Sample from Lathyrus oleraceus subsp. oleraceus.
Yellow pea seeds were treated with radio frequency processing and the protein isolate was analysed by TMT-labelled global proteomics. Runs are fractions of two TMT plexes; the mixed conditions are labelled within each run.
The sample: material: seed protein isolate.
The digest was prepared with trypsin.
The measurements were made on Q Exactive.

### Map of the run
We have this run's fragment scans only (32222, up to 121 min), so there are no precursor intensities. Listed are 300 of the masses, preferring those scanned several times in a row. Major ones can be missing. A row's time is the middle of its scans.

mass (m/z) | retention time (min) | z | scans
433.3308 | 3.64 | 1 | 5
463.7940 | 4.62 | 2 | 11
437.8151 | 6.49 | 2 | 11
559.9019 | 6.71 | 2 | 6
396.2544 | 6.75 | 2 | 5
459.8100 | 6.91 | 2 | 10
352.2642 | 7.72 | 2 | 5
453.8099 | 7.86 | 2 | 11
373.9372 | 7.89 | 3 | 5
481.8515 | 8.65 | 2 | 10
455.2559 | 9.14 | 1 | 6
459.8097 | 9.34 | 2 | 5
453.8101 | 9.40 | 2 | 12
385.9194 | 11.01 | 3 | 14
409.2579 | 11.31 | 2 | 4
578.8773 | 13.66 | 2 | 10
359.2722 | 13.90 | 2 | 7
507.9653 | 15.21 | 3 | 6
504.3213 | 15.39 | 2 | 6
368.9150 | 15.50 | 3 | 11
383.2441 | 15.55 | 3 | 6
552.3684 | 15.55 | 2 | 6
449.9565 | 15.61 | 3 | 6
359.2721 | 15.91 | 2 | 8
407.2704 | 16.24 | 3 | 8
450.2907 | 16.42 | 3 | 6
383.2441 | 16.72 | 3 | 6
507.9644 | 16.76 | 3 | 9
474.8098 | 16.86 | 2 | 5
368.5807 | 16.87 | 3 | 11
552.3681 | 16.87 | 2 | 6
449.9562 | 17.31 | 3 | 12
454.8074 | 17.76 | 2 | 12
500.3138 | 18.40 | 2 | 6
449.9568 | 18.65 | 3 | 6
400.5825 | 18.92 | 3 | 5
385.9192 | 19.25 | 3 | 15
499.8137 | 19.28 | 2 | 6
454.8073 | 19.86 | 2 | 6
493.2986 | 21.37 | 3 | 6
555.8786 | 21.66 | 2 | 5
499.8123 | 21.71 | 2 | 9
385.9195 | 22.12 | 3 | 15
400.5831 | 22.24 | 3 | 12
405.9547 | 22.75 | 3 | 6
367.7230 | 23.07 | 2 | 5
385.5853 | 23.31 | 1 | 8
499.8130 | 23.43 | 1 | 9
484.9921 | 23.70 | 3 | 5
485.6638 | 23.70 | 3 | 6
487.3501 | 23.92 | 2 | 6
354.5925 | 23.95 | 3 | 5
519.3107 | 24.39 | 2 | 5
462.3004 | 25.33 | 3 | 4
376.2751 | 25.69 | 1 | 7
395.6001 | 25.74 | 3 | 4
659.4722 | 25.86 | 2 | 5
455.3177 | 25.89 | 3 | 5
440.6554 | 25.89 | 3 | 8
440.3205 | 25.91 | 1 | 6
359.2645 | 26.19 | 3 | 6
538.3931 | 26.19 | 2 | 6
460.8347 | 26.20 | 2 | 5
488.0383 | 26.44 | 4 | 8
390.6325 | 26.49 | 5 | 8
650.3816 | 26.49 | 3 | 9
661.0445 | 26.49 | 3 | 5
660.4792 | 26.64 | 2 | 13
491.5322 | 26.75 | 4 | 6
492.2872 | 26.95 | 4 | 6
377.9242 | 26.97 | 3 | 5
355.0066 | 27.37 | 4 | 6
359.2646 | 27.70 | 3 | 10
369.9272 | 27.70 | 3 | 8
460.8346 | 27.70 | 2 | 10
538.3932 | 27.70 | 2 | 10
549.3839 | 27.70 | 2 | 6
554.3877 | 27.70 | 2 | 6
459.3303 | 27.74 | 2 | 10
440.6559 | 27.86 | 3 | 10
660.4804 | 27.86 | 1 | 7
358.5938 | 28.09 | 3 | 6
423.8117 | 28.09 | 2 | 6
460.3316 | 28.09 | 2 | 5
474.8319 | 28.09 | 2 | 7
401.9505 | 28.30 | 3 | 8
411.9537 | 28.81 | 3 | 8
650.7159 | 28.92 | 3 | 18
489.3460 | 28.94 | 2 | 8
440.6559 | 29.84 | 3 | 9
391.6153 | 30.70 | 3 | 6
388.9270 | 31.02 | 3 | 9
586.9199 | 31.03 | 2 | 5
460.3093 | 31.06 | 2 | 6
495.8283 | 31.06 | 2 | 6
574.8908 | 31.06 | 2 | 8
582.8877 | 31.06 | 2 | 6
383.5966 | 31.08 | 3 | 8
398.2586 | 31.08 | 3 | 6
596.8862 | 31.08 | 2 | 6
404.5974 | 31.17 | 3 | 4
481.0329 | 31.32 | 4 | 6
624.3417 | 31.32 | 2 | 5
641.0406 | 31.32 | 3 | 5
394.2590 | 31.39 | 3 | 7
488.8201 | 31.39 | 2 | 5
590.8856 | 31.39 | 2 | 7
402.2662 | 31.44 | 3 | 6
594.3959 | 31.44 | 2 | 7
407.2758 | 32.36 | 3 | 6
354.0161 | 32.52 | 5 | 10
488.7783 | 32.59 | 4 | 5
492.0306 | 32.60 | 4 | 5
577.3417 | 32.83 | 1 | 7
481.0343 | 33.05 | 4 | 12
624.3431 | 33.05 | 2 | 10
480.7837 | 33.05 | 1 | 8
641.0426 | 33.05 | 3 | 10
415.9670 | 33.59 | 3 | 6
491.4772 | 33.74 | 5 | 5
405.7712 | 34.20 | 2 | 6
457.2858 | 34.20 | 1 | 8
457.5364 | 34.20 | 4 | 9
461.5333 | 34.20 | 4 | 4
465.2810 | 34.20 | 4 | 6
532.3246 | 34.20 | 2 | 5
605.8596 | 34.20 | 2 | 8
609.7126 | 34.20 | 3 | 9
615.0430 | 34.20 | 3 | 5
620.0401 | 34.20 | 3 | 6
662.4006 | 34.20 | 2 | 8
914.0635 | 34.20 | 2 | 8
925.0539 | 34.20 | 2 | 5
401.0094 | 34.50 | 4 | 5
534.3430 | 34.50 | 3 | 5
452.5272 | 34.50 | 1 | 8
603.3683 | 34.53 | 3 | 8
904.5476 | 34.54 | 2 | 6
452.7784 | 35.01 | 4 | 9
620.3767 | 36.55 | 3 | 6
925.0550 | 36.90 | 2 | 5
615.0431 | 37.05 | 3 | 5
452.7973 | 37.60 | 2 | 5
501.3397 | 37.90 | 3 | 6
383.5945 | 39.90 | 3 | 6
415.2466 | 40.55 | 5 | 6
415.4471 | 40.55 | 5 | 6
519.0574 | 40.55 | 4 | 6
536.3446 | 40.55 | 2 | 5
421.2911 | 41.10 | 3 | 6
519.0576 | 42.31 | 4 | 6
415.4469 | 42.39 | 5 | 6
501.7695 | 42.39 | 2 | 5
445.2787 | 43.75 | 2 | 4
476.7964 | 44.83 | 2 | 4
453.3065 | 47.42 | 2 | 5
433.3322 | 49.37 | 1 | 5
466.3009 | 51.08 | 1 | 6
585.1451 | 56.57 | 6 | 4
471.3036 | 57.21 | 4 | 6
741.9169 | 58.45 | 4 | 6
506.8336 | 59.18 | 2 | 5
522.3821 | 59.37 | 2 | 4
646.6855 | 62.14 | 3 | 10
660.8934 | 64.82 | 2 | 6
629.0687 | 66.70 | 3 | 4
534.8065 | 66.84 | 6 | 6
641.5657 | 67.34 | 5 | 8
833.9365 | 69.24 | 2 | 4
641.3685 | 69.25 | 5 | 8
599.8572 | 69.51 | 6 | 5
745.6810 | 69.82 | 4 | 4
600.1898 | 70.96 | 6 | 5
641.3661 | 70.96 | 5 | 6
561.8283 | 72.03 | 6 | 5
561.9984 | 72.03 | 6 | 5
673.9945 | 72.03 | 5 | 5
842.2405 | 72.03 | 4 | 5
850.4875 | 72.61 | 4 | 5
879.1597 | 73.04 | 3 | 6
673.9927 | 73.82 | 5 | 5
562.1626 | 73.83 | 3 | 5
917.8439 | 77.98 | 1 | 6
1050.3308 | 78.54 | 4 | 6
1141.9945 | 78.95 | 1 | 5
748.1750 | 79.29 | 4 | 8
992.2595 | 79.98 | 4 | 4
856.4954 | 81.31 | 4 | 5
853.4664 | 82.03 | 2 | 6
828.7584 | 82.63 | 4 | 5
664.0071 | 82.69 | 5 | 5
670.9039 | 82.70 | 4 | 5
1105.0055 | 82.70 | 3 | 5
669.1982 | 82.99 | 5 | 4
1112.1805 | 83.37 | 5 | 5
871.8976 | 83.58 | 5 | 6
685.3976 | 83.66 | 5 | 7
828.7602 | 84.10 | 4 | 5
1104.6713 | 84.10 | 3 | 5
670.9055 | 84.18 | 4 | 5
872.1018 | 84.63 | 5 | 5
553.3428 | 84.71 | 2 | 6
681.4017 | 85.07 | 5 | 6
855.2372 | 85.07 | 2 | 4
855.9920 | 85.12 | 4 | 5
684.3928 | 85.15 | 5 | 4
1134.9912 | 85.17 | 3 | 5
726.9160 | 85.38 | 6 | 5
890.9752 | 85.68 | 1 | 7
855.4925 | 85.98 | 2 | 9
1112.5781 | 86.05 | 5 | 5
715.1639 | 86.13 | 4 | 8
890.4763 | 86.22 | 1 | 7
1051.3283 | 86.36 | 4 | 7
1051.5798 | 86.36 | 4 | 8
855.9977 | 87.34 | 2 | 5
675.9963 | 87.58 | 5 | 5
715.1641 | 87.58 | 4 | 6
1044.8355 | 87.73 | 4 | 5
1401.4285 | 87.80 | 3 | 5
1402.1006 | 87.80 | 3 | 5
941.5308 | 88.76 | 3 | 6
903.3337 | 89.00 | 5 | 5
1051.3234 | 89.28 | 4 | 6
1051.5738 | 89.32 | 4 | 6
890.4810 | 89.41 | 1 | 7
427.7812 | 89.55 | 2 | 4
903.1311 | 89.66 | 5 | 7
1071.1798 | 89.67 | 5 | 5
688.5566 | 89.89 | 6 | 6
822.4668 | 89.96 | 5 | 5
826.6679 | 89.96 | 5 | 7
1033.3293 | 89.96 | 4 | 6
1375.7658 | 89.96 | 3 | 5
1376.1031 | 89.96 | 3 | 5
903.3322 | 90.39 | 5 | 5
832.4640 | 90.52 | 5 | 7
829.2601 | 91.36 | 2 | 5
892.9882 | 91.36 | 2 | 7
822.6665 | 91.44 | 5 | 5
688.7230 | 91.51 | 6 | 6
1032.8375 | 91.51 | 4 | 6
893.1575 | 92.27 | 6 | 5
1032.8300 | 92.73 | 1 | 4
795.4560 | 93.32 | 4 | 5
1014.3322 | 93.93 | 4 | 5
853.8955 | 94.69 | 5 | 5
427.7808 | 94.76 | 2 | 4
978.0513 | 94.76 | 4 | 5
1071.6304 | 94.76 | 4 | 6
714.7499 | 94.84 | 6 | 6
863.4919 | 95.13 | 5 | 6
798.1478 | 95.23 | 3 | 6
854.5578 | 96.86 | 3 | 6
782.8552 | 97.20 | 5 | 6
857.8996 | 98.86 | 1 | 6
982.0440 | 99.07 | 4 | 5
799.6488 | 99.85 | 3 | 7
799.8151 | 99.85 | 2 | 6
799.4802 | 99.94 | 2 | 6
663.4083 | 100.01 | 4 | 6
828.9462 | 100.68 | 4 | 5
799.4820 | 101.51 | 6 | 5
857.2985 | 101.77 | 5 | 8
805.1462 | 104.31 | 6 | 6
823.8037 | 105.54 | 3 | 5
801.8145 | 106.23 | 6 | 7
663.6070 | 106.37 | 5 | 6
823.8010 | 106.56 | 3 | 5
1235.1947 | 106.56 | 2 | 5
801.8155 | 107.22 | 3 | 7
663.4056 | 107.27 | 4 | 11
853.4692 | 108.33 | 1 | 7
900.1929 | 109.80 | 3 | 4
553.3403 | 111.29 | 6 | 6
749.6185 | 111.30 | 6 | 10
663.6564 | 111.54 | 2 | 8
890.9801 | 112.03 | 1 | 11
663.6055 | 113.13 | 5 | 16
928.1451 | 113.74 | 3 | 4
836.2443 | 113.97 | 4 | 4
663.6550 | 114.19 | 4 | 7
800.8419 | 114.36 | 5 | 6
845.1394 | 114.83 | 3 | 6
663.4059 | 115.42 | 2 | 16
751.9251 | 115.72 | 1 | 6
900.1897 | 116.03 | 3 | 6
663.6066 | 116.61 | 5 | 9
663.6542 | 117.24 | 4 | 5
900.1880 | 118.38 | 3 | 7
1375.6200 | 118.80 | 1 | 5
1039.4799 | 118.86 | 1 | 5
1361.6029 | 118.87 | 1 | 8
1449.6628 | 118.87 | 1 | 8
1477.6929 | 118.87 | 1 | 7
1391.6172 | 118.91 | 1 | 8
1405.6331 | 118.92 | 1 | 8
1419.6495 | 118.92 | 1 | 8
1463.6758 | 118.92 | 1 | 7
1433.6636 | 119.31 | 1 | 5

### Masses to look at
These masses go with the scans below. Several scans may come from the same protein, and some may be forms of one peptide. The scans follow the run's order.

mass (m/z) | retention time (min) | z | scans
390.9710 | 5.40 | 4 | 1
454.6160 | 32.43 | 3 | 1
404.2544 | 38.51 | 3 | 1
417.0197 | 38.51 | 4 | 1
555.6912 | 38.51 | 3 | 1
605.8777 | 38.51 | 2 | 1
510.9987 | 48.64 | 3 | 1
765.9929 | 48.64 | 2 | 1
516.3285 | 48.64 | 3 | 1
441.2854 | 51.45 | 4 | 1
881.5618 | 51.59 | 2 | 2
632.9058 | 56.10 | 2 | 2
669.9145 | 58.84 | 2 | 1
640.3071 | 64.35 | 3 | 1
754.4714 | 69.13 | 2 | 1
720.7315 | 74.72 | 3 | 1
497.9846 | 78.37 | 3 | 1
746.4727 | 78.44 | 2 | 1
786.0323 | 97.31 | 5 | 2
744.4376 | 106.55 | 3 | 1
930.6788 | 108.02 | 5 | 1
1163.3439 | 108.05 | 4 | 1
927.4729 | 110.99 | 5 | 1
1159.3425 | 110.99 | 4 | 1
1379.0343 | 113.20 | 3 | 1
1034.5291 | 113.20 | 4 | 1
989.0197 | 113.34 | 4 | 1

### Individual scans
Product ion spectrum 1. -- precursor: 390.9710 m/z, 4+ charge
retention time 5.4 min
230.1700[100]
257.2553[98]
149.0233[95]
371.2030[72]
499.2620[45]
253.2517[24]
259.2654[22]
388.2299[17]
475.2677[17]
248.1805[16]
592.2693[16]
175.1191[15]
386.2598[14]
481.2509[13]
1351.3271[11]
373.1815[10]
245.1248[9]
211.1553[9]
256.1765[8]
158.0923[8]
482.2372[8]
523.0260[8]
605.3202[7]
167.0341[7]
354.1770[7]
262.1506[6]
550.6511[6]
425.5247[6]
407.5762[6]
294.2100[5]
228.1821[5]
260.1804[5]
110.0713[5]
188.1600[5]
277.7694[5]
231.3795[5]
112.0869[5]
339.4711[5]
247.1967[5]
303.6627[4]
Leading candidate: no reliable match

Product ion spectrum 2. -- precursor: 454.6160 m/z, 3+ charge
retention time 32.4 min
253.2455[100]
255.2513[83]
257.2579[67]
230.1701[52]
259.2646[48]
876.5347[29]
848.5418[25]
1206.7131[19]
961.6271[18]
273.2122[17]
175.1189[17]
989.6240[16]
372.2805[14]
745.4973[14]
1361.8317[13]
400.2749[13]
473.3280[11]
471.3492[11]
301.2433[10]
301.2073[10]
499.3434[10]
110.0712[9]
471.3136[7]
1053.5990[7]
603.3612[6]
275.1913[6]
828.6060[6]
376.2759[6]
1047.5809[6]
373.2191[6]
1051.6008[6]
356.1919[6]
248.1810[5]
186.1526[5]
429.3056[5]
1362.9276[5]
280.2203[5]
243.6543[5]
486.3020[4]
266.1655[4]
Leading candidate: [TMT6plex]-K[TMT6plex]TGMIPTR
How sure: fairly high, 90%
From: 3-isopropylmalate dehydratase (KIW84_077062, A0A9D5A355)
Assignments: y1 (175.1189); intact tag (230.1701); y4²⁺ (243.6543); y3-NH3 (356.1919); y3 (373.2191); y4 (486.3020); b3 (745.4973); a4 (848.5418); b4 (876.5347); a5 (961.6271); b5 (989.6240); p (1361.8317)

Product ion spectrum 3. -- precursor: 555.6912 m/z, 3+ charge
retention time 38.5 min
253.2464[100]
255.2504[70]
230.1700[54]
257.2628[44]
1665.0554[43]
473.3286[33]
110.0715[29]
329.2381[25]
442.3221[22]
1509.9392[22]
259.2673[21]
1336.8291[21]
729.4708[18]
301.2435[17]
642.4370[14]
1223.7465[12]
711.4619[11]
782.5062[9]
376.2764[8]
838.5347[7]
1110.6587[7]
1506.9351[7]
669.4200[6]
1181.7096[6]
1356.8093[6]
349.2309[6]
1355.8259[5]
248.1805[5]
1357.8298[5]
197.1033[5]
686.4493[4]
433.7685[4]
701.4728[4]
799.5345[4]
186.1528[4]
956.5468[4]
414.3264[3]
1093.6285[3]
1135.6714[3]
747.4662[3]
Leading candidate: [TMT6plex]-VILSSHLGRPK[TMT6plex]
How sure: high, 99%
From: Phosphoglycerate kinase (KIW84_010284, A0A9D5BBA5)
Assignments: imm. H (110.0715); intact tag (230.1700); a1 (301.2435); b1 (329.2381); y1 (376.2764); a2 (414.3264); b6²⁺ (433.7685); b2 (442.3221); y2 (473.3286); b4 (642.4370); y4-NH3 (669.4200); y4 (686.4493); a5 (701.4728); b5-H2O (711.4619); b5 (729.4708); y5-NH3 (782.5062); y5 (799.5345); y8-NH3 (1093.6285); y8 (1110.6587); y9 (1223.7465); y10 (1336.8291); p (1665.0554)

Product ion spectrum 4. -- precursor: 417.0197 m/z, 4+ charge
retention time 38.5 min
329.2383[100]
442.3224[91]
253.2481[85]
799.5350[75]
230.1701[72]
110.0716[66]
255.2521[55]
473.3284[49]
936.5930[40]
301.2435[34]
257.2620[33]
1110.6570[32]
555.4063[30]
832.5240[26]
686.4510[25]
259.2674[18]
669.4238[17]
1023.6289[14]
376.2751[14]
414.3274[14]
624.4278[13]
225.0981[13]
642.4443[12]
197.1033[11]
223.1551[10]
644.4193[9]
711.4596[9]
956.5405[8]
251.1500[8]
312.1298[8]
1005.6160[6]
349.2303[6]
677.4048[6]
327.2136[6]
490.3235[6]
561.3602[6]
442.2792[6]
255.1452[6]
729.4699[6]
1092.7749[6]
The same neutral mass as scan 3, in a different charge state and at about the same time. Recurring here: scan 3's b2, b4, b5, y1, y2, y4, y5 and y8.
Leading candidate: [TMT6plex]-VILSSHLGRPK[TMT6plex]
How sure: high, 99%
From: Phosphoglycerate kinase (KIW84_010284, A0A9D5BBA5)
Assignments: imm. H (110.0716); int(SH-CO) (197.1033); int(HL-CO) (223.1551); int(SH) (225.0981); intact tag (230.1701); int(HL) (251.1500); a1 (301.2435); int(SSH) (312.1298); int(LGR) (327.2136); b1 (329.2383); y1 (376.2751); a2 (414.3274); b2 (442.3224); y2 (473.3284); b3 (555.4063); b4-H2O (624.4278); b4 (642.4443); y4-NH3 (669.4238); y4 (686.4510); b5-H2O (711.4596); b5 (729.4699); y5 (799.5350); y6 (936.5930); y7-H2O (1005.6160); y7 (1023.6289); y8 (1110.6570)

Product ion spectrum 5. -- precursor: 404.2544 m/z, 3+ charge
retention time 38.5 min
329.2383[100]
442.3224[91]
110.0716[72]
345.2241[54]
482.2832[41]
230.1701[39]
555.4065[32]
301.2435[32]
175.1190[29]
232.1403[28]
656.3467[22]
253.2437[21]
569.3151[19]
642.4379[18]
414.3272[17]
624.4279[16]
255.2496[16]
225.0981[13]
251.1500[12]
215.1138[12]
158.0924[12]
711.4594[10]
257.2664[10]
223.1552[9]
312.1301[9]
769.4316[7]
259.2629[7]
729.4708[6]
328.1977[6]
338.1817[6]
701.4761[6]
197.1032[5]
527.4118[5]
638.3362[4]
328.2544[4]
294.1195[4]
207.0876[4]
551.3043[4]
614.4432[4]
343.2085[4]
Compared with scan 4, this peptide measures about 454.31 Da lighter. Recurring here: scan 4's b1, b2, b3, b4 and b5. Shifted by that mass: scan 4's y4 to 232.1403 (y2 here), y5 to 345.2241 (y3 here), y6 to 482.2832 (y4 here), y7 to 569.3151 (y5 here), y8 to 656.3467 (y6 here).
Leading candidate: [TMT6plex]-VILSSHLGR
How sure: high, 99%
From: Phosphoglycerate kinase (KIW84_010284, A0A9D5BBA5)
Assignments: imm. H (110.0716); y1-NH3 (158.0924); y1 (175.1190); int(SH-CO) (197.1032); int(SH-H2O) (207.0876); y2-NH3 (215.1138); int(HL-CO) (223.1552); int(SH) (225.0981); intact tag (230.1701); y2 (232.1403); int(HL) (251.1500); int(SSH-H2O) (294.1195); a1 (301.2435); int(SSH) (312.1301); y3-NH3 (328.1977); b1 (329.2383); int(SHL) (338.1817); y3 (345.2241); a2 (414.3272); b2 (442.3224); y4 (482.2832); a3 (527.4118); y5-H2O (551.3043); b3 (555.4065); y5 (569.3151); a4 (614.4432); b4-H2O (624.4279); y6-H2O (638.3362); b4 (642.4379); y6 (656.3467); a5 (701.4761); b5-H2O (711.4594); b5 (729.4708); y7 (769.4316)

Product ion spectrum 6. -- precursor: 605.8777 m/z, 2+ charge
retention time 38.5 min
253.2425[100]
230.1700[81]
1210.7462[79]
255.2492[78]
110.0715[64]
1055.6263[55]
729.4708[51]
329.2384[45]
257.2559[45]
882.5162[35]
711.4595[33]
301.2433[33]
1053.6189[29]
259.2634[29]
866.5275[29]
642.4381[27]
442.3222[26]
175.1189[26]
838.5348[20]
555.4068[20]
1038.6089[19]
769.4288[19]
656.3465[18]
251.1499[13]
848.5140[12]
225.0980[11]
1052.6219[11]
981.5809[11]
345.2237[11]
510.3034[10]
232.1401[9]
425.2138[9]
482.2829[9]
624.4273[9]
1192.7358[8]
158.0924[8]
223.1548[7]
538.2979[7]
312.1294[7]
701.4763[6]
Same neutral mass as scan 5, in a different charge state and at about the same time. The peaks in common include that scan's b4, b5, y1, y2, y3, y4, y6 and y7.
Leading candidate: [TMT6plex]-VILSSHLGR
How sure: high, 99%
From: Phosphoglycerate kinase (KIW84_010284, A0A9D5BBA5)
Assignments: imm. H (110.0715); y1-NH3 (158.0924); y1 (175.1189); int(HL-CO) (223.1548); int(SH) (225.0980); intact tag (230.1700); y2 (232.1401); int(HL) (251.1499); a1 (301.2433); int(SSH) (312.1294); b1 (329.2384); y3 (345.2237); int(LSSH) (425.2138); b2 (442.3222); y4 (482.2829); b3 (555.4068); b4-H2O (624.4273); b4 (642.4381); y6 (656.3465); a5 (701.4763); b5-H2O (711.4595); b5 (729.4708); y7 (769.4288); a6 (838.5348); b6-H2O (848.5140); b6 (866.5275); y8 (882.5162); p (1210.7462)

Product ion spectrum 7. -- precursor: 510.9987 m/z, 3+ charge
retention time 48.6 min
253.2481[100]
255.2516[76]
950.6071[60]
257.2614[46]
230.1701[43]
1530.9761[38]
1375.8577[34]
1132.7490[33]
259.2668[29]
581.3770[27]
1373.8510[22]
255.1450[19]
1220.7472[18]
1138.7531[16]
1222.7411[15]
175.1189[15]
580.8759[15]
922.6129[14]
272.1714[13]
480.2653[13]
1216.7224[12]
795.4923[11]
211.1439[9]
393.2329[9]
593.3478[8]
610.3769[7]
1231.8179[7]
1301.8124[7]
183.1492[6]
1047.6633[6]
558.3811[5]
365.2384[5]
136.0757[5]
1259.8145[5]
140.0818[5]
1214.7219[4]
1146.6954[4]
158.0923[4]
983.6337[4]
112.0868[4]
Leading candidate: [TMT6plex]-YSLK[TMT6plex]PLVPR
How sure: high, 99%
From: Phosphoglycerate kinase (KIW84_010284, A0A9D5BBA5)
Assignments: imm. R-NH3 (112.0868); imm. Y (136.0757); y1-NH3 (158.0923); y1 (175.1189); intact tag (230.1701); y2-NH3 (255.1450); y2 (272.1714); a1 (365.2384); b1 (393.2329); b2 (480.2653); int(SLK[TMT6plex]) (558.3811); b6²⁺ (580.8759); y5 (581.3770); b3 (593.3478); a4 (922.6129); b4 (950.6071); b5 (1047.6633); y8 (1138.7531); a7 (1231.8179); b7 (1259.8145); p (1530.9761)

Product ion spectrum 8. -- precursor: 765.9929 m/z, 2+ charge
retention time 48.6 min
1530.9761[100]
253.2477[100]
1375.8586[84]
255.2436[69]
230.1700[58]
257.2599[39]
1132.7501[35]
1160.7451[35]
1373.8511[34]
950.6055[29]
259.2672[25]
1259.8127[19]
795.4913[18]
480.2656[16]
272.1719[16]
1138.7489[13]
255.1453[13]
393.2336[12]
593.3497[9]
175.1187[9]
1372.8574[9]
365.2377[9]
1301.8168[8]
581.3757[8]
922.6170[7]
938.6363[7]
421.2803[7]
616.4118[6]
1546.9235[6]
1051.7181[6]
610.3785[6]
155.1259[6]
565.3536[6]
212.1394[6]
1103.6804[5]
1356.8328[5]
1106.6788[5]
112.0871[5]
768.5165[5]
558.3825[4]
Same neutral mass as scan 7, in a different charge state and at about the same time. The peaks in common include scan 7's b2, b3, b4, b7, y1, y2, y5 and y8.
Leading candidate: [TMT6plex]-YSLK[TMT6plex]PLVPR
How sure: high, 99%
From: Phosphoglycerate kinase (KIW84_010284, A0A9D5BBA5)
Assignments: imm. R-NH3 (112.0871); y1 (175.1187); intact tag (230.1700); y2-NH3 (255.1453); y2 (272.1719); a1 (365.2377); b1 (393.2336); b2 (480.2656); int(SLK[TMT6plex]) (558.3825); a3 (565.3536); y5 (581.3757); b3 (593.3497); a4 (922.6170); y6 (938.6363); b4 (950.6055); y7 (1051.7181); a6 (1132.7501); y8 (1138.7489); b6 (1160.7451); b7 (1259.8127); p (1530.9761)

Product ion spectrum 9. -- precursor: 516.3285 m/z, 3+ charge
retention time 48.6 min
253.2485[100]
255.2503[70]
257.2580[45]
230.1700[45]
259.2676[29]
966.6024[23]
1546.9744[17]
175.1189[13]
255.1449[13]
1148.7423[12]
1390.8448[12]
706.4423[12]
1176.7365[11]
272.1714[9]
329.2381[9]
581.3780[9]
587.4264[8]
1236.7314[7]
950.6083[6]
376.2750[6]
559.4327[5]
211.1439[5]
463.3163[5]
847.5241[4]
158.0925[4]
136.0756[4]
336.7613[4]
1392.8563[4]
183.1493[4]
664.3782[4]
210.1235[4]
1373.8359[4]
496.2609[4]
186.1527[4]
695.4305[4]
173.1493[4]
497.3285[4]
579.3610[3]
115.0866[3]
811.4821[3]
Leading candidate: no reliable match

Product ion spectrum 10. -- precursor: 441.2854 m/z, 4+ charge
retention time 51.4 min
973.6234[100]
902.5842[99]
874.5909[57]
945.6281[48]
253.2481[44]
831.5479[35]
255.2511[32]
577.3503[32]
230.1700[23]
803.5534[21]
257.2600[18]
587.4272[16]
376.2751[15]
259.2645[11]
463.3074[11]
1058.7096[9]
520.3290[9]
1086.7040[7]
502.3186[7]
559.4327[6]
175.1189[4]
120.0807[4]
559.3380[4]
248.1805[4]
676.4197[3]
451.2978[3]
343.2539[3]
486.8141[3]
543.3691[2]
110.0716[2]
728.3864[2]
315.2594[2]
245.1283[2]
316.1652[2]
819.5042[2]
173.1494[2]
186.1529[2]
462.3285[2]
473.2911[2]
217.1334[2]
Leading candidate: [TMT6plex]-K[TMT6plex]PFAAIVGGSK[TMT6plex]
How sure: high, 99%
From: Phosphoglycerate kinase (KIW84_010284, A0A9D5BBA5)
Assignments: imm. F (120.0807); int(PF-CO) (217.1334); intact tag (230.1700); int(PF) (245.1283); int(PFA) (316.1652); y1 (376.2751); y2 (463.3074); y3-H2O (502.3186); y3 (520.3290); y4-H2O (559.3380); a1 (559.4327); y4 (577.3503); b1 (587.4272); y5 (676.4197); a3 (803.5534); b3 (831.5479); a4 (874.5909); b4 (902.5842); a5 (945.6281); b5 (973.6234); a6 (1058.7096); b6 (1086.7040)

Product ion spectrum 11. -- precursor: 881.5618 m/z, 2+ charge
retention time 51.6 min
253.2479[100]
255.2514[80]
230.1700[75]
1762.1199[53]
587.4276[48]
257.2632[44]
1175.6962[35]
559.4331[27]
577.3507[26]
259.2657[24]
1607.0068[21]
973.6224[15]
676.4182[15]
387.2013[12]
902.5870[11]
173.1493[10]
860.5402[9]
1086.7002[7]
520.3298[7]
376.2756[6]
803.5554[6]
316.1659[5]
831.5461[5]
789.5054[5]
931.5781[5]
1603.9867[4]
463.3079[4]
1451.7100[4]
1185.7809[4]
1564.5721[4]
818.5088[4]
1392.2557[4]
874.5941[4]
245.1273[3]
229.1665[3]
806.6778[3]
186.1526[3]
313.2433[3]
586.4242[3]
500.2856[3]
Same neutral mass as scan 10, at another charge and at about the same time. Recurring here: that scan's b4, b5, b6, y1, y2, y3, y4 and y5.
Leading candidate: [TMT6plex]-K[TMT6plex]PFAAIVGGSK[TMT6plex]
How sure: high, 99%
From: Phosphoglycerate kinase (KIW84_010284, A0A9D5BBA5)
Assignments: intact tag (230.1700); int(PFA) (316.1659); y1 (376.2756); int(PFAA) (387.2013); y2 (463.3079); int(PFAAI) (500.2856); y3 (520.3298); a1 (559.4331); y4 (577.3507); b1 (587.4276); y5 (676.4182); y6 (789.5054); a3 (803.5554); b3 (831.5461); y7 (860.5402); a4 (874.5941); b4 (902.5870); y8 (931.5781); b5 (973.6224); b6 (1086.7002); y10 (1175.6962); b7 (1185.7809); p (1762.1199)

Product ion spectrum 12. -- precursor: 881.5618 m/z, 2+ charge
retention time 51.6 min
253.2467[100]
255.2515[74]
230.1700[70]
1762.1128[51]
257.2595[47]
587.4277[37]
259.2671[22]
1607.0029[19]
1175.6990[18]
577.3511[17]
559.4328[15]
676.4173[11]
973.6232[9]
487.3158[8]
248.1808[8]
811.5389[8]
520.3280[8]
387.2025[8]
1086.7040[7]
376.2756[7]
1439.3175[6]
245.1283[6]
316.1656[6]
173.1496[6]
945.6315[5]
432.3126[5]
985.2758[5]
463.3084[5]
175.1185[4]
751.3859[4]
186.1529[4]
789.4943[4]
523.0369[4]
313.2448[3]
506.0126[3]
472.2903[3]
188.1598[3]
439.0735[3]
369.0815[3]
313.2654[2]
The same precursor as scan 11 and at about the same time. The peaks in common include that scan's b5, b6, y1, y2, y3, y4, y5 and y10.
Leading candidate: [TMT6plex]-K[TMT6plex]PFAAIVGGSK[TMT6plex]
How sure: high, 99%
From: Phosphoglycerate kinase (KIW84_010284, A0A9D5BBA5)
Assignments: intact tag (230.1700); int(PFA) (316.1656); y1 (376.2756); int(PFAA) (387.2025); y2 (463.3084); b5²⁺ (487.3158); y3 (520.3280); a1 (559.4328); y4 (577.3511); b1 (587.4277); y5 (676.4173); a5 (945.6315); b5 (973.6232); b6 (1086.7040); y10 (1175.6990); p (1762.1128)

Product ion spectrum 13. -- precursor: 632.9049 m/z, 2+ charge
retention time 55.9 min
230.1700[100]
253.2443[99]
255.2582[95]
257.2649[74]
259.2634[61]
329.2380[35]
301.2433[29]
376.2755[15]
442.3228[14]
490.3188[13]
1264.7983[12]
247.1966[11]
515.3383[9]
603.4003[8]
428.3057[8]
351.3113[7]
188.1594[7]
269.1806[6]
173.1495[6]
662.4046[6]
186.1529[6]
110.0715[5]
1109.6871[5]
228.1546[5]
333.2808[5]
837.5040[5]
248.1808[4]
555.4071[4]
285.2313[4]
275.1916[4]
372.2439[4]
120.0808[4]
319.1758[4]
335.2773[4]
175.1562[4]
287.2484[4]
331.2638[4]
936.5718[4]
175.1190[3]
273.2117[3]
Leading candidate: [TMT6plex]-VVSFINK[TMT6plex]
How sure: high, 99%
From: a variant or close relative of Alpha/beta hydrolase fold-3 domain-containing protein (KIW84_073174, A0A9D4ZYL0)
Assignments: imm. F (120.0808); intact tag (230.1700); a1 (301.2433); b1 (329.2380); y1 (376.2755); b2 (428.3057); y2 (490.3188); b3 (515.3383); y3 (603.4003); b4 (662.4046); y5 (837.5040); y6 (936.5718); p (1264.7983)

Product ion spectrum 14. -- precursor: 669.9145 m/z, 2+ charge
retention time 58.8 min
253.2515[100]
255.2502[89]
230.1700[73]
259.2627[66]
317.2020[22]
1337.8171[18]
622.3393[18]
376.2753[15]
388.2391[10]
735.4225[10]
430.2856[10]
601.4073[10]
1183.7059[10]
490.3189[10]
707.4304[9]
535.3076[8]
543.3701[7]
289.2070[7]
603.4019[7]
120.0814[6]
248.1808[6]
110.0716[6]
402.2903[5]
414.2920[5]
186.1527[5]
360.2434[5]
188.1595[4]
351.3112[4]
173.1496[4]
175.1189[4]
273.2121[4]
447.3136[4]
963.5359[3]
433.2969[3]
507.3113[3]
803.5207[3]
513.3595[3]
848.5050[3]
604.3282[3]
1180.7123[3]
Leading candidate: [TMT6plex]-SAFSLLNK[TMT6plex] via the M+1 peak
How sure: high, 99%
From: VAMP-like protein ykt61 (KIW84_041869, A0A9D5AM03)
Assignments: imm. F (120.0814); intact tag (230.1700); a1 (289.2070); b1 (317.2020); a2 (360.2434); y1 (376.2753); b2 (388.2391); y2 (490.3189); a3 (507.3113); b3 (535.3076); y3 (603.4019); b4-H2O (604.3282); b4 (622.3393); a5 (707.4304); b5 (735.4225); y5 (803.5207); b6 (848.5050); p (1337.8171)

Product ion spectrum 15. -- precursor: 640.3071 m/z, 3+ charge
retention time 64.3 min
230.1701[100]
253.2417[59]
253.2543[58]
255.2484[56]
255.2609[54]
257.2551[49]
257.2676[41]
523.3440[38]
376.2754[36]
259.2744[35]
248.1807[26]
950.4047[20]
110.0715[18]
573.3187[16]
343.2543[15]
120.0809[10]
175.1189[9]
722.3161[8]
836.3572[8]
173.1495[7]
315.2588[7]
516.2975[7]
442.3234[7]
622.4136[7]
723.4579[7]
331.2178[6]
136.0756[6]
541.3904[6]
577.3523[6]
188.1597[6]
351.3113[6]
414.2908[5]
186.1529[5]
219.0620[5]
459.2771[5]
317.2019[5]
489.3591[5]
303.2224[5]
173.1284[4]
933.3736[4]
Leading candidate: [+229.1629]-TQGGC[+45.9877]NNPC[+45.9877]TVFK[+229.1629]
How sure: fairly high, 90%
From: Thaumatin-like protein (KIW84_070949, A0A9D4ZU92)
Assignments: imm. F (120.0809); intact tag (230.1701); a1 (303.2224); b1 (331.2178); y1 (376.2754); b2 (459.2771); b3 (516.2975); y2 (523.3440); b4 (573.3187); y3 (622.4136); b5 (722.3161); y4 (723.4579); b6 (836.3572); b7-NH3 (933.3736); b7 (950.4047)

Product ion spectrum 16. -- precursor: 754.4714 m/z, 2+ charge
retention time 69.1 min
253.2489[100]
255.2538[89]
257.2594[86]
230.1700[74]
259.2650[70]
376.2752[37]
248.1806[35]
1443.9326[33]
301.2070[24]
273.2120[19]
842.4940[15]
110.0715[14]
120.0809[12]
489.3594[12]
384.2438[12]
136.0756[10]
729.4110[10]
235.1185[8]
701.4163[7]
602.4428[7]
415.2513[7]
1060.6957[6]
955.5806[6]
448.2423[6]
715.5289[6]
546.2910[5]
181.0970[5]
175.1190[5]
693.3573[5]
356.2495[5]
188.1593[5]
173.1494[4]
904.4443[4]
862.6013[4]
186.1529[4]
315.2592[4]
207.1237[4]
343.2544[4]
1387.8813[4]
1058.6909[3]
Leading candidate: [TMT6plex]-AM[Oxidation]PTFLLLK[TMT6plex]
How sure: fairly high, 95%
From: Thioredoxin h (Q8GUR8)
Assignments: imm. F (120.0809); intact tag (230.1700); a1 (273.2120); b1 (301.2070); y1 (376.2752); b2-CH4SO (384.2438); b2 (448.2423); y2 (489.3594); y3 (602.4428); y4 (715.5289); b5-CH4SO (729.4110); b6-CH4SO (842.4940); y5 (862.6013); b7-CH4SO (955.5806); y7 (1060.6957)

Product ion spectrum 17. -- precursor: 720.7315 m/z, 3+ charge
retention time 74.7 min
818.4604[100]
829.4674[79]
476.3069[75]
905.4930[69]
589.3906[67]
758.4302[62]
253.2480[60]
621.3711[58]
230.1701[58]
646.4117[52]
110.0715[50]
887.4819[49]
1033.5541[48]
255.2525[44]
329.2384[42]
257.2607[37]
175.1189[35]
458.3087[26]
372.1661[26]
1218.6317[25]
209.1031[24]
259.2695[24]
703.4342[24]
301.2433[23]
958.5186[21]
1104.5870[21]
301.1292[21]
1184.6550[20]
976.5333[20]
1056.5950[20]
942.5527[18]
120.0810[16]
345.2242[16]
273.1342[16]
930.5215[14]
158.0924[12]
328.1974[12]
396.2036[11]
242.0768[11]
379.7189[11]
Leading candidate: [TMT6plex]-VFLGGDSAGANIAHYLGIR
How sure: high, 99%
From: Alpha/beta hydrolase fold-3 domain-containing protein (KIW84_073174, A0A9D4ZYL0)
Assignments: imm. H (110.0715); imm. F (120.0810); y1-NH3 (158.0924); y1 (175.1189); int(AH) (209.1031); intact tag (230.1701); int(HY-CO) (273.1342); int(HY) (301.1292); a1 (301.2433); y3-NH3 (328.1974); b1 (329.2384); y3 (345.2242); int(AHY) (372.1661); y6²⁺ (379.7189); y4 (458.3087); b2 (476.3069); b3 (589.3906); y5 (621.3711); b4 (646.4117); b5 (703.4342); y6 (758.4302); b6 (818.4604); y7 (829.4674); b7-H2O (887.4819); b7 (905.4930); y8 (942.5527); b8-H2O (958.5186); b8 (976.5333); b9 (1033.5541); y9 (1056.5950); b10 (1104.5870); y11 (1184.6550); b11 (1218.6317)

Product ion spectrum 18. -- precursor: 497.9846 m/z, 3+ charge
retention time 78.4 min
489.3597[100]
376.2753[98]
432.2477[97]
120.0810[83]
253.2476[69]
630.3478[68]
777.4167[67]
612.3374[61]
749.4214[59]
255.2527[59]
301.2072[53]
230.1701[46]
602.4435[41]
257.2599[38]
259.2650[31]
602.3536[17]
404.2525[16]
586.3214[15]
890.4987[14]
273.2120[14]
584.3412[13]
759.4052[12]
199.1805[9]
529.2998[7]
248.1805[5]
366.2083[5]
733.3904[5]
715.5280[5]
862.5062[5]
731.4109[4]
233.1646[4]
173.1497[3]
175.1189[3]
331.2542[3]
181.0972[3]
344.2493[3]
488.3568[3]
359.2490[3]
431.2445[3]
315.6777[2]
Against scan 16, the neutral mass is about 16.00 Da lighter. The peaks in common include scan 16's b1, y1, y2, y3 and y4. Moved by the same mass: scan 16's b2 to 432.2477.
Leading candidate: [TMT6plex]-AMPTFLLLK[TMT6plex]
How sure: fairly high, 95%
From: Thioredoxin h (Q8GUR8)
Assignments: imm. F (120.0810); intact tag (230.1701); a1 (273.2120); b1 (301.2072); y1-NH3 (359.2490); y1 (376.2753); a2 (404.2525); b2 (432.2477); y2 (489.3597); b3 (529.2998); a4 (602.3536); y3 (602.4435); b4-H2O (612.3374); b4 (630.3478); y4 (715.5280); a5 (749.4214); b5-H2O (759.4052); b5 (777.4167); a6 (862.5062); b6 (890.4987)

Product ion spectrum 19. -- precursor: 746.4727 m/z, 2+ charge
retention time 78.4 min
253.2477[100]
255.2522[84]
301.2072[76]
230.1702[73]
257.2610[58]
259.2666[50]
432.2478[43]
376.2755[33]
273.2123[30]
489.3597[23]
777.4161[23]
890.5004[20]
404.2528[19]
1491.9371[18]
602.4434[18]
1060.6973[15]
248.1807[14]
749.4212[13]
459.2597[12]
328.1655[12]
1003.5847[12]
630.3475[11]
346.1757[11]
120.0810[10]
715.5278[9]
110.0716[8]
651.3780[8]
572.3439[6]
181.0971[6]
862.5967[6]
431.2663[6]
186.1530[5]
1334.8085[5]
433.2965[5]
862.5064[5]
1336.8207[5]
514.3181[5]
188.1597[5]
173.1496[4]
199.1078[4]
Same neutral mass as scan 18, at another charge and at about the same time. Recurring here: scan 18's b2, b4, b5, b6, y1, y2, y3 and y4.
Leading candidate: [TMT6plex]-AMPTFLLLK[TMT6plex]
How sure: fairly high, 95%
From: Thioredoxin h (Q8GUR8)
Assignments: imm. F (120.0810); intact tag (230.1702); a1 (273.2123); b1 (301.2072); int(PTF-H2O) (328.1655); int(PTF) (346.1757); y1 (376.2755); a2 (404.2528); b2 (432.2478); int(PTFL) (459.2597); y2 (489.3597); int(PTFLL) (572.3439); y3 (602.4434); b4 (630.3475); y4 (715.5278); a5 (749.4212); b5 (777.4161); a6 (862.5064); y5 (862.5967); b6 (890.5004); b7 (1003.5847); y7 (1060.6973); p (1491.9371)

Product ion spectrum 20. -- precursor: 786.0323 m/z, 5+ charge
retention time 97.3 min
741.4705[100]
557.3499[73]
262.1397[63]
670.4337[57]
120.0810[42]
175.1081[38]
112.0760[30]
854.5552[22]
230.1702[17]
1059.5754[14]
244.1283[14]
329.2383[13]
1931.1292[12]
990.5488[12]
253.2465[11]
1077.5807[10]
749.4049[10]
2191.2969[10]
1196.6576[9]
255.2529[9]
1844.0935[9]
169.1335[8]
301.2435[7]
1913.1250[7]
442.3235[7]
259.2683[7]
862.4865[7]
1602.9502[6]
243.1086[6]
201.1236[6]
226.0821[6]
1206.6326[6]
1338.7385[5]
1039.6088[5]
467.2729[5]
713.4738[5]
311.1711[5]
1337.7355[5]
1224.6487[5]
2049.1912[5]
Leading candidate: no reliable match

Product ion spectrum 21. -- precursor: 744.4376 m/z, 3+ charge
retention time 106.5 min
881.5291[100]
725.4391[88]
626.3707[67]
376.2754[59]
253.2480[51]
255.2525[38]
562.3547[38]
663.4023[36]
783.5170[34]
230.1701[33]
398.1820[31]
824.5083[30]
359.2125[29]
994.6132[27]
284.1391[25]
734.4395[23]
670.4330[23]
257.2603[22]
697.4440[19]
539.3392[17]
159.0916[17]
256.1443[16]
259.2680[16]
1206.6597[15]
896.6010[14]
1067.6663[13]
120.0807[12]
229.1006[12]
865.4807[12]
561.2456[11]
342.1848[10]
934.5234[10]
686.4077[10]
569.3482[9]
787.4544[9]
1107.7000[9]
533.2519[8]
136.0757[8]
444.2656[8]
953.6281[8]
Leading candidate: [TMT6plex]-VDILLLGGGMVFTFYK[TMT6plex]
How sure: high, 99%
From: Phosphoglycerate kinase (KIW84_010284, A0A9D5BBA5)
Assignments: imm. F (120.0807); imm. Y (136.0757); intact tag (230.1701); y1 (376.2754); b2 (444.2656); y2 (539.3392); b4 (670.4330); y3 (686.4077); b5 (783.5170); y4 (787.4544); b6 (896.6010); y5 (934.5234); b7 (953.6281); b9 (1067.6663)
Probable co-eluting peptide: [TMT6plex]-EPIGVVGLITPWNYPMLMATWK[TMT6plex] (4+, m/z 744.41): y2 (562.3547); b3 (569.3482); b4 (626.3707); y3 (663.4023); b5 (725.4391); y4 (734.4395); b6 (824.5083); y5 (865.4807); b7 (881.5291); b8 (994.6132); b9 (1107.7000); y8 (1206.6597)

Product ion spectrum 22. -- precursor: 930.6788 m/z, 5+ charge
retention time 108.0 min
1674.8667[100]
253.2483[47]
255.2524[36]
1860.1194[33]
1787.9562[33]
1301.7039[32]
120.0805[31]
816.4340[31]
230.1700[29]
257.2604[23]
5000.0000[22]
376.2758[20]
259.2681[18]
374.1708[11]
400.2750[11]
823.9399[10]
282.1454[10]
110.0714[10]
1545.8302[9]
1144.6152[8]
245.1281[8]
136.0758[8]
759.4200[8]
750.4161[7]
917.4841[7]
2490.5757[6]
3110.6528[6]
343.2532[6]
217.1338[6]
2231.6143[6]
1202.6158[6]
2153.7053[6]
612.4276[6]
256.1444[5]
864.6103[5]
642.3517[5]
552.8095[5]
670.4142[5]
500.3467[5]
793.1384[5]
Leading candidate: [TMT6plex]-NLDRDFLPTPFELFPPSLGNALM[Oxidation]QATENMNLTPWSLTGR
How sure: very low, 30%
Other contenders: [TMT6plex]-NLDRDFLPTPFELFPPSLGNALMQATENM[Oxidation]NLTPWSLTGR [very low, 25%]; something else [low, 45%]
From: SHSP domain-containing protein (KIW84_077034, A0A9D4VZS2), if the peptide is right
Assignments (best match): imm. F (120.0805); intact tag (230.1700); int(PPS) (282.1454); int(PFE) (374.1708); b9-H2O²⁺ (642.3517); y7 (816.4340); y8 (917.4841); y10 (1144.6152); b9 (1301.7039); b11 (1545.8302); b12 (1674.8667); b13 (1787.9562)

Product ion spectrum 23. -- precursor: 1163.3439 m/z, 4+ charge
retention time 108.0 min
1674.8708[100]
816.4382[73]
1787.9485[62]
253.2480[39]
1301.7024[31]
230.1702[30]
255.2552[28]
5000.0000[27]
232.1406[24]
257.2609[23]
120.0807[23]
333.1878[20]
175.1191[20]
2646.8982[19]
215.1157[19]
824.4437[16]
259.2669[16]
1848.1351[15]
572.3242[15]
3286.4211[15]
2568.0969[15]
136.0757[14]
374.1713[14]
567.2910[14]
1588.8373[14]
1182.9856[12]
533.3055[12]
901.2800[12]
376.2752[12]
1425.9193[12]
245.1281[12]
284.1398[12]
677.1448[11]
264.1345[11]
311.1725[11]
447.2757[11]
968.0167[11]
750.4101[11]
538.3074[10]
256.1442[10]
Leading candidate: [TMT6plex]-NLDRDFLPTPFELFPPSLGNALMQATENM[Oxidation]NLTPWSLTGR via the M+1 peak
How sure: low, 40%
Other contenders: [TMT6plex]-NLDRDFLPTPFELFPPSLGNALM[Oxidation]QATENMNLTPWSLTGR via the M+1 peak [very low, 30%]; [TMT6plex]-NLDRDFLPTPFELFP[Oxidation]PSLGNALMQATENMNLTPWSLTGR via the M+1 peak [very low, 5%]; [TMT6plex]-NLDRDFLPTPFELFPP[Oxidation]SLGNALMQATENMNLTPWSLTGR via the M+1 peak [very low, 5%]; something else [very low, 20%]
From: SHSP domain-containing protein (KIW84_077034, A0A9D4VZS2)
Assignments (best match): imm. F (120.0807); y1 (175.1191); y2-NH3 (215.1157); intact tag (230.1702); y2 (232.1406); int(PF) (245.1281); int(PW-CO) (256.1442); int(PW) (284.1398); y3 (333.1878); int(PFE) (374.1713); y5 (533.3055); b3 (572.3242); y7 (816.4382); b14²⁺ (968.0167); b9 (1301.7024); b12 (1674.8708); b13 (1787.9485)

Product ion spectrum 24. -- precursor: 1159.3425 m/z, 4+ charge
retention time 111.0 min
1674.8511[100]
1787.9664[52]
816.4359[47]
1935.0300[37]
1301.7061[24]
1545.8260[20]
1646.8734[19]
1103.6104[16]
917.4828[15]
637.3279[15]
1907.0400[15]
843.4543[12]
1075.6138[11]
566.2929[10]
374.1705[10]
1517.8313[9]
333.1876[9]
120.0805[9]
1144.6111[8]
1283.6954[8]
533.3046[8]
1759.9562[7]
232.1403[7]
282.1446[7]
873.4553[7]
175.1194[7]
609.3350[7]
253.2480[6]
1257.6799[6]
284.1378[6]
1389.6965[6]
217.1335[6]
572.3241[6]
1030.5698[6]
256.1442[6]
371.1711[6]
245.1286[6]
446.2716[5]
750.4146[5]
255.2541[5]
Leading candidate: [TMT6plex]-NLDRDFLPTPFELFPPSLGNALMQATENMNLTPWSLTGR via the M+1 peak
How sure: medium, 75%
Other contenders: [TMT6plex]-NLDRDFLPTPFELFPPSLGN[Deamidated]ALMQATENMNLTPWSLTGR [very low, 10%]; something else [very low, 15%]
From: SHSP domain-containing protein (KIW84_077034, A0A9D4VZS2)
Assignments (best match): imm. F (120.0805); y1 (175.1194); int(PF-CO) (217.1335); y2 (232.1403); int(PF) (245.1286); int(PW-CO) (256.1442); int(PPS) (282.1446); int(PW) (284.1378); y3 (333.1876); int(PWS) (371.1711); int(PFE) (374.1705); y4 (446.2716); y5 (533.3046); int(PPSLGN) (566.2929); b3 (572.3241); y7 (816.4359); b5 (843.4543); y8 (917.4828); y9 (1030.5698); a7 (1075.6138); b7 (1103.6104); y10 (1144.6111); b9-H2O (1283.6954); b9 (1301.7061); y12 (1389.6965); a11 (1517.8313); b11 (1545.8260); a13 (1759.9562); b13 (1787.9664); b14 (1935.0300)

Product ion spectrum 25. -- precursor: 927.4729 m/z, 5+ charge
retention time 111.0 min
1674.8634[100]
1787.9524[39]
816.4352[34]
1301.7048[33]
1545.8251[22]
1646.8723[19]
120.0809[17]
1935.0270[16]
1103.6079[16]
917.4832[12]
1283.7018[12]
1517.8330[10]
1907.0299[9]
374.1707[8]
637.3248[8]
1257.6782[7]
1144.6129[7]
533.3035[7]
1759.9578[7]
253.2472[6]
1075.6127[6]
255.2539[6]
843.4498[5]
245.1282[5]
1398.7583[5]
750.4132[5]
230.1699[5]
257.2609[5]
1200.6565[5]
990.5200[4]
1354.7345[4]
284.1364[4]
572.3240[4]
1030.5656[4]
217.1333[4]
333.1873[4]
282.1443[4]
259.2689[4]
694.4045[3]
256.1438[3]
Leading candidate: [TMT6plex]-NLDRDFLPTPFELFPPSLGNALMQATENMNLTPWSLTGR
How sure: fairly high, 90%
From: SHSP domain-containing protein (KIW84_077034, A0A9D4VZS2)
Assignments: imm. F (120.0809); int(PF-CO) (217.1333); intact tag (230.1699); int(PF) (245.1282); int(PPS) (282.1443); y3 (333.1873); int(PFE) (374.1707); y5 (533.3035); b3 (572.3240); y7 (816.4352); b5 (843.4498); y8 (917.4832); b6 (990.5200); y9 (1030.5656); a7 (1075.6127); b7 (1103.6079); y10 (1144.6129); b8 (1200.6565); b9-H2O (1283.7018); b9 (1301.7048); b10 (1398.7583); a11 (1517.8330); b11 (1545.8251); a12 (1646.8723); b12 (1674.8634); a13 (1759.9578); b13 (1787.9524); a14 (1907.0299); b14 (1935.0270)

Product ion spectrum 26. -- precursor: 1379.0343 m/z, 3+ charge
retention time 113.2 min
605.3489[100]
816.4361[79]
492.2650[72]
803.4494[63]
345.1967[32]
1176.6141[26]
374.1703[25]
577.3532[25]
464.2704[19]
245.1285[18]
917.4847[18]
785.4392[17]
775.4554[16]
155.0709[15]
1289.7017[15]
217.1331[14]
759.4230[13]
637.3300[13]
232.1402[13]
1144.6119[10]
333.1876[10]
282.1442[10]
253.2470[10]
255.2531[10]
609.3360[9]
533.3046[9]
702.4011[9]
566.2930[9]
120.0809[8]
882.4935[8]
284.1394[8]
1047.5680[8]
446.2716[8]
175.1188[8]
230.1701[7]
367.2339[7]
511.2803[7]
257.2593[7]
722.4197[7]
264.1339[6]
Against scan 25, the neutral mass is about 498.25 Da lighter. The peaks in common include that scan's y3, y5, y7, y8 and y10. Moved by the same mass: that scan's b5 to 345.1967 (b1 here), b6 to 492.2650 (b2 here), b7 to 605.3489 (b3 here), b8 to 702.4011 (b4 here), b9 to 803.4494 (b5 here).
Leading candidate: [TMT6plex]-DFLPTPFELFPPSLGNALMQATENMNLTPWSLTGR
How sure: fairly high, 90%
From: SHSP domain-containing protein (KIW84_077034, A0A9D4VZS2)
Assignments: imm. F (120.0809); y1 (175.1188); int(PF-CO) (217.1331); intact tag (230.1701); y2 (232.1402); int(PF) (245.1285); int(PPS-H2O) (264.1339); int(PPS) (282.1442); int(PW) (284.1394); y3 (333.1876); b1 (345.1967); int(PFE) (374.1703); y4 (446.2716); a2 (464.2704); b2 (492.2650); y5 (533.3046); int(PPSLGN) (566.2930); a3 (577.3532); b3 (605.3489); b4 (702.4011); a5 (775.4554); b5-H2O (785.4392); b5 (803.4494); y7 (816.4361); b6-H2O (882.4935); y8 (917.4847); b7 (1047.5680); y10 (1144.6119); b8 (1176.6141); b9 (1289.7017)

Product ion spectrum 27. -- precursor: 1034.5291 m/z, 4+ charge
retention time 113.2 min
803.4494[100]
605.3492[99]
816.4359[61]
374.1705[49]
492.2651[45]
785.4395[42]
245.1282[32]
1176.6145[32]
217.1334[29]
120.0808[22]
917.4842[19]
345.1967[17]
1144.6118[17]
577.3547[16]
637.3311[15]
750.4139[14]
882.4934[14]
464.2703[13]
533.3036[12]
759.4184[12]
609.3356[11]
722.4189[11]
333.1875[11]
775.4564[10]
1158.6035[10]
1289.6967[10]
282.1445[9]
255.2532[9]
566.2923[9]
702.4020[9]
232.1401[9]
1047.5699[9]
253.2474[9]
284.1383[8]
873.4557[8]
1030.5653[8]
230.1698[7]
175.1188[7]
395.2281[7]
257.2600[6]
The same neutral mass as scan 26, in a different charge state and at about the same time. Shared peaks include that scan's b9, y1, y2, y3, y5, y7, y8 and y10.
Leading candidate: [TMT6plex]-DFLPTPFELFPPSLGNALMQATENMNLTPWSLTGR
How sure: fairly high, 90%
From: SHSP domain-containing protein (KIW84_077034, A0A9D4VZS2)
Assignments: imm. F (120.0808); y1 (175.1188); int(PF-CO) (217.1334); intact tag (230.1698); y2 (232.1401); int(PF) (245.1282); int(PPS) (282.1445); int(PW) (284.1383); y3 (333.1875); b1 (345.1967); int(PFE) (374.1705); int(PPSL) (395.2281); a2 (464.2703); b2 (492.2651); y5 (533.3036); int(PPSLGN) (566.2923); a3 (577.3547); b3 (605.3492); b4 (702.4020); a5 (775.4564); b5-H2O (785.4395); b5 (803.4494); y7 (816.4359); b6-H2O (882.4934); y8 (917.4842); y9 (1030.5653); b7 (1047.5699); y10 (1144.6118); b8-H2O (1158.6035); b8 (1176.6145); b9 (1289.6967)

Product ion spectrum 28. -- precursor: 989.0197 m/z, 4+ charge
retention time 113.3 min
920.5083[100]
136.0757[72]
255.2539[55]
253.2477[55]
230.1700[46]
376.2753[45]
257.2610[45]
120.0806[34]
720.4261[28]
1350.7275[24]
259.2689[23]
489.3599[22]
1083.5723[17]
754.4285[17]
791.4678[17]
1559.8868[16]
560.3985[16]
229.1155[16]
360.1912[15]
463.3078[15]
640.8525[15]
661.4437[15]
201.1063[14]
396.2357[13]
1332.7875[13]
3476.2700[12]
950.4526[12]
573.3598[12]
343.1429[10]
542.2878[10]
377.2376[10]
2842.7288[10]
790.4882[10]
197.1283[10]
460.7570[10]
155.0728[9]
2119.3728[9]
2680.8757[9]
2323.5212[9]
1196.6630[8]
Leading candidate: [TMT6plex]-FPVFAEYLTALFGYDMVLPMNTGAEGVETALK[TMT6plex]
How sure: fairly high, 90%
From: Ornithine aminotransferase (OAT, B1A0U3)
Assignments: imm. F (120.0806); imm. Y (136.0757); int(PV) (197.1283); intact tag (230.1700); int(PMN) (343.1429); y1 (376.2753); b1 (377.2376); y2 (489.3599); y3 (560.3985); b3 (573.3598); y4 (661.4437); b4 (720.4261); y5 (790.4882); b5 (791.4678); b6 (920.5083); b7 (1083.5723); b8 (1196.6630); b10-H2O (1350.7275)

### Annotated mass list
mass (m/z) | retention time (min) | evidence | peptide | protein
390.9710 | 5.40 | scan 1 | no label | -
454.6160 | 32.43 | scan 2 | [TMT6plex]-K[TMT6plex]TGMIPTR | 3-isopropylmalate dehydratase (A0A9D5A355)
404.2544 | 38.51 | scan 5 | [TMT6plex]-VILSSHLGR | Phosphoglycerate kinase (A0A9D5BBA5)
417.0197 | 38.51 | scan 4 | [TMT6plex]-VILSSHLGRPK[TMT6plex] | Phosphoglycerate kinase (A0A9D5BBA5)
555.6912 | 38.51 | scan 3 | [TMT6plex]-VILSSHLGRPK[TMT6plex] | Phosphoglycerate kinase (A0A9D5BBA5)
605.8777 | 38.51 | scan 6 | [TMT6plex]-VILSSHLGR | Phosphoglycerate kinase (A0A9D5BBA5)
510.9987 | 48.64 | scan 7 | [TMT6plex]-YSLK[TMT6plex]PLVPR | Phosphoglycerate kinase (A0A9D5BBA5)
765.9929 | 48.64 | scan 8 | [TMT6plex]-YSLK[TMT6plex]PLVPR | Phosphoglycerate kinase (A0A9D5BBA5)
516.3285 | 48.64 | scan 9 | no label | -
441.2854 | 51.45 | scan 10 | [TMT6plex]-K[TMT6plex]PFAAIVGGSK[TMT6plex] | Phosphoglycerate kinase (A0A9D5BBA5)
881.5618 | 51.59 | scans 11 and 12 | [TMT6plex]-K[TMT6plex]PFAAIVGGSK[TMT6plex] | Phosphoglycerate kinase (A0A9D5BBA5)
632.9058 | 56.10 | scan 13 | [TMT6plex]-VVSFINK[TMT6plex] | a variant or close relative of Alpha/beta hydrolase fold-3 domain-containing protein (A0A9D4ZYL0)
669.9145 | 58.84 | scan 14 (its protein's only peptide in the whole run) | [TMT6plex]-SAFSLLNK[TMT6plex] via the M+1 peak | VAMP-like protein ykt61 (A0A9D5AM03) (rests on one peptide)
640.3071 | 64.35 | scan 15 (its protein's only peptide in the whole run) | [+229.1629]-TQGGC[+45.9877]NNPC[+45.9877]TVFK[+229.1629] | Thaumatin-like protein (A0A9D4ZU92) (rests on one peptide)
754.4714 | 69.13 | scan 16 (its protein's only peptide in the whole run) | [TMT6plex]-AM[Oxidation]PTFLLLK[TMT6plex] | Thioredoxin h (Q8GUR8) (rests on one peptide)
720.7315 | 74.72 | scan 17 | [TMT6plex]-VFLGGDSAGANIAHYLGIR | Alpha/beta hydrolase fold-3 domain-containing protein (A0A9D4ZYL0)
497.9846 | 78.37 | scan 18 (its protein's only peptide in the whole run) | [TMT6plex]-AMPTFLLLK[TMT6plex] | Thioredoxin h (Q8GUR8) (rests on one peptide)
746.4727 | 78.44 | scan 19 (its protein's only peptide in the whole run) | [TMT6plex]-AMPTFLLLK[TMT6plex] | Thioredoxin h (Q8GUR8) (rests on one peptide)
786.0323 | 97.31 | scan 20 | no label | -
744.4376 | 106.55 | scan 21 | [TMT6plex]-VDILLLGGGMVFTFYK[TMT6plex] | Phosphoglycerate kinase (A0A9D5BBA5)
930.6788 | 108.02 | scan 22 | [TMT6plex]-NLDRDFLPTPFELFPPSLGNALM[Oxidation]QATENMNLTPWSLTGR (only a guess) | SHSP domain-containing protein (A0A9D4VZS2), if the peptide is right
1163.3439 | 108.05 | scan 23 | [TMT6plex]-NLDRDFLPTPFELFPPSLGNALMQATENM[Oxidation]NLTPWSLTGR via the M+1 peak (site uncertain) | SHSP domain-containing protein (A0A9D4VZS2)
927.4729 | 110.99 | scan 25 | [TMT6plex]-NLDRDFLPTPFELFPPSLGNALMQATENMNLTPWSLTGR | SHSP domain-containing protein (A0A9D4VZS2)
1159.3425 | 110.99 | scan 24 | [TMT6plex]-NLDRDFLPTPFELFPPSLGNALMQATENMNLTPWSLTGR via the M+1 peak (uncertain) | SHSP domain-containing protein (A0A9D4VZS2)
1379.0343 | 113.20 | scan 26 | [TMT6plex]-DFLPTPFELFPPSLGNALMQATENMNLTPWSLTGR | SHSP domain-containing protein (A0A9D4VZS2)
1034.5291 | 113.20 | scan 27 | [TMT6plex]-DFLPTPFELFPPSLGNALMQATENMNLTPWSLTGR | SHSP domain-containing protein (A0A9D4VZS2)
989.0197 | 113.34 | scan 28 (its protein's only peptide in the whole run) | [TMT6plex]-FPVFAEYLTALFGYDMVLPMNTGAEGVETALK[TMT6plex] | OAT (rests on one peptide)

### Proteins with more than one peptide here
- Scans 3, 4, 5, 6, 7, 8, 10, 11, 12 and 21: 5 peptides of Phosphoglycerate kinase (KIW84_010284, A0A9D5BBA5). These scans cover residues 153-163, 169-177, 286-296 and 311-326 of its 495 residues.
- Scans 13 and 17: 2 peptides of Alpha/beta hydrolase fold-3 domain-containing protein (KIW84_073174, A0A9D4ZYL0) or of its close relatives.
- Scans 23, 24, 25, 26 and 27: 2 peptides of SHSP domain-containing protein (KIW84_077034, A0A9D4VZS2). These scans cover residues 77-115 of its 213 residues. Scan 22 may belong here too.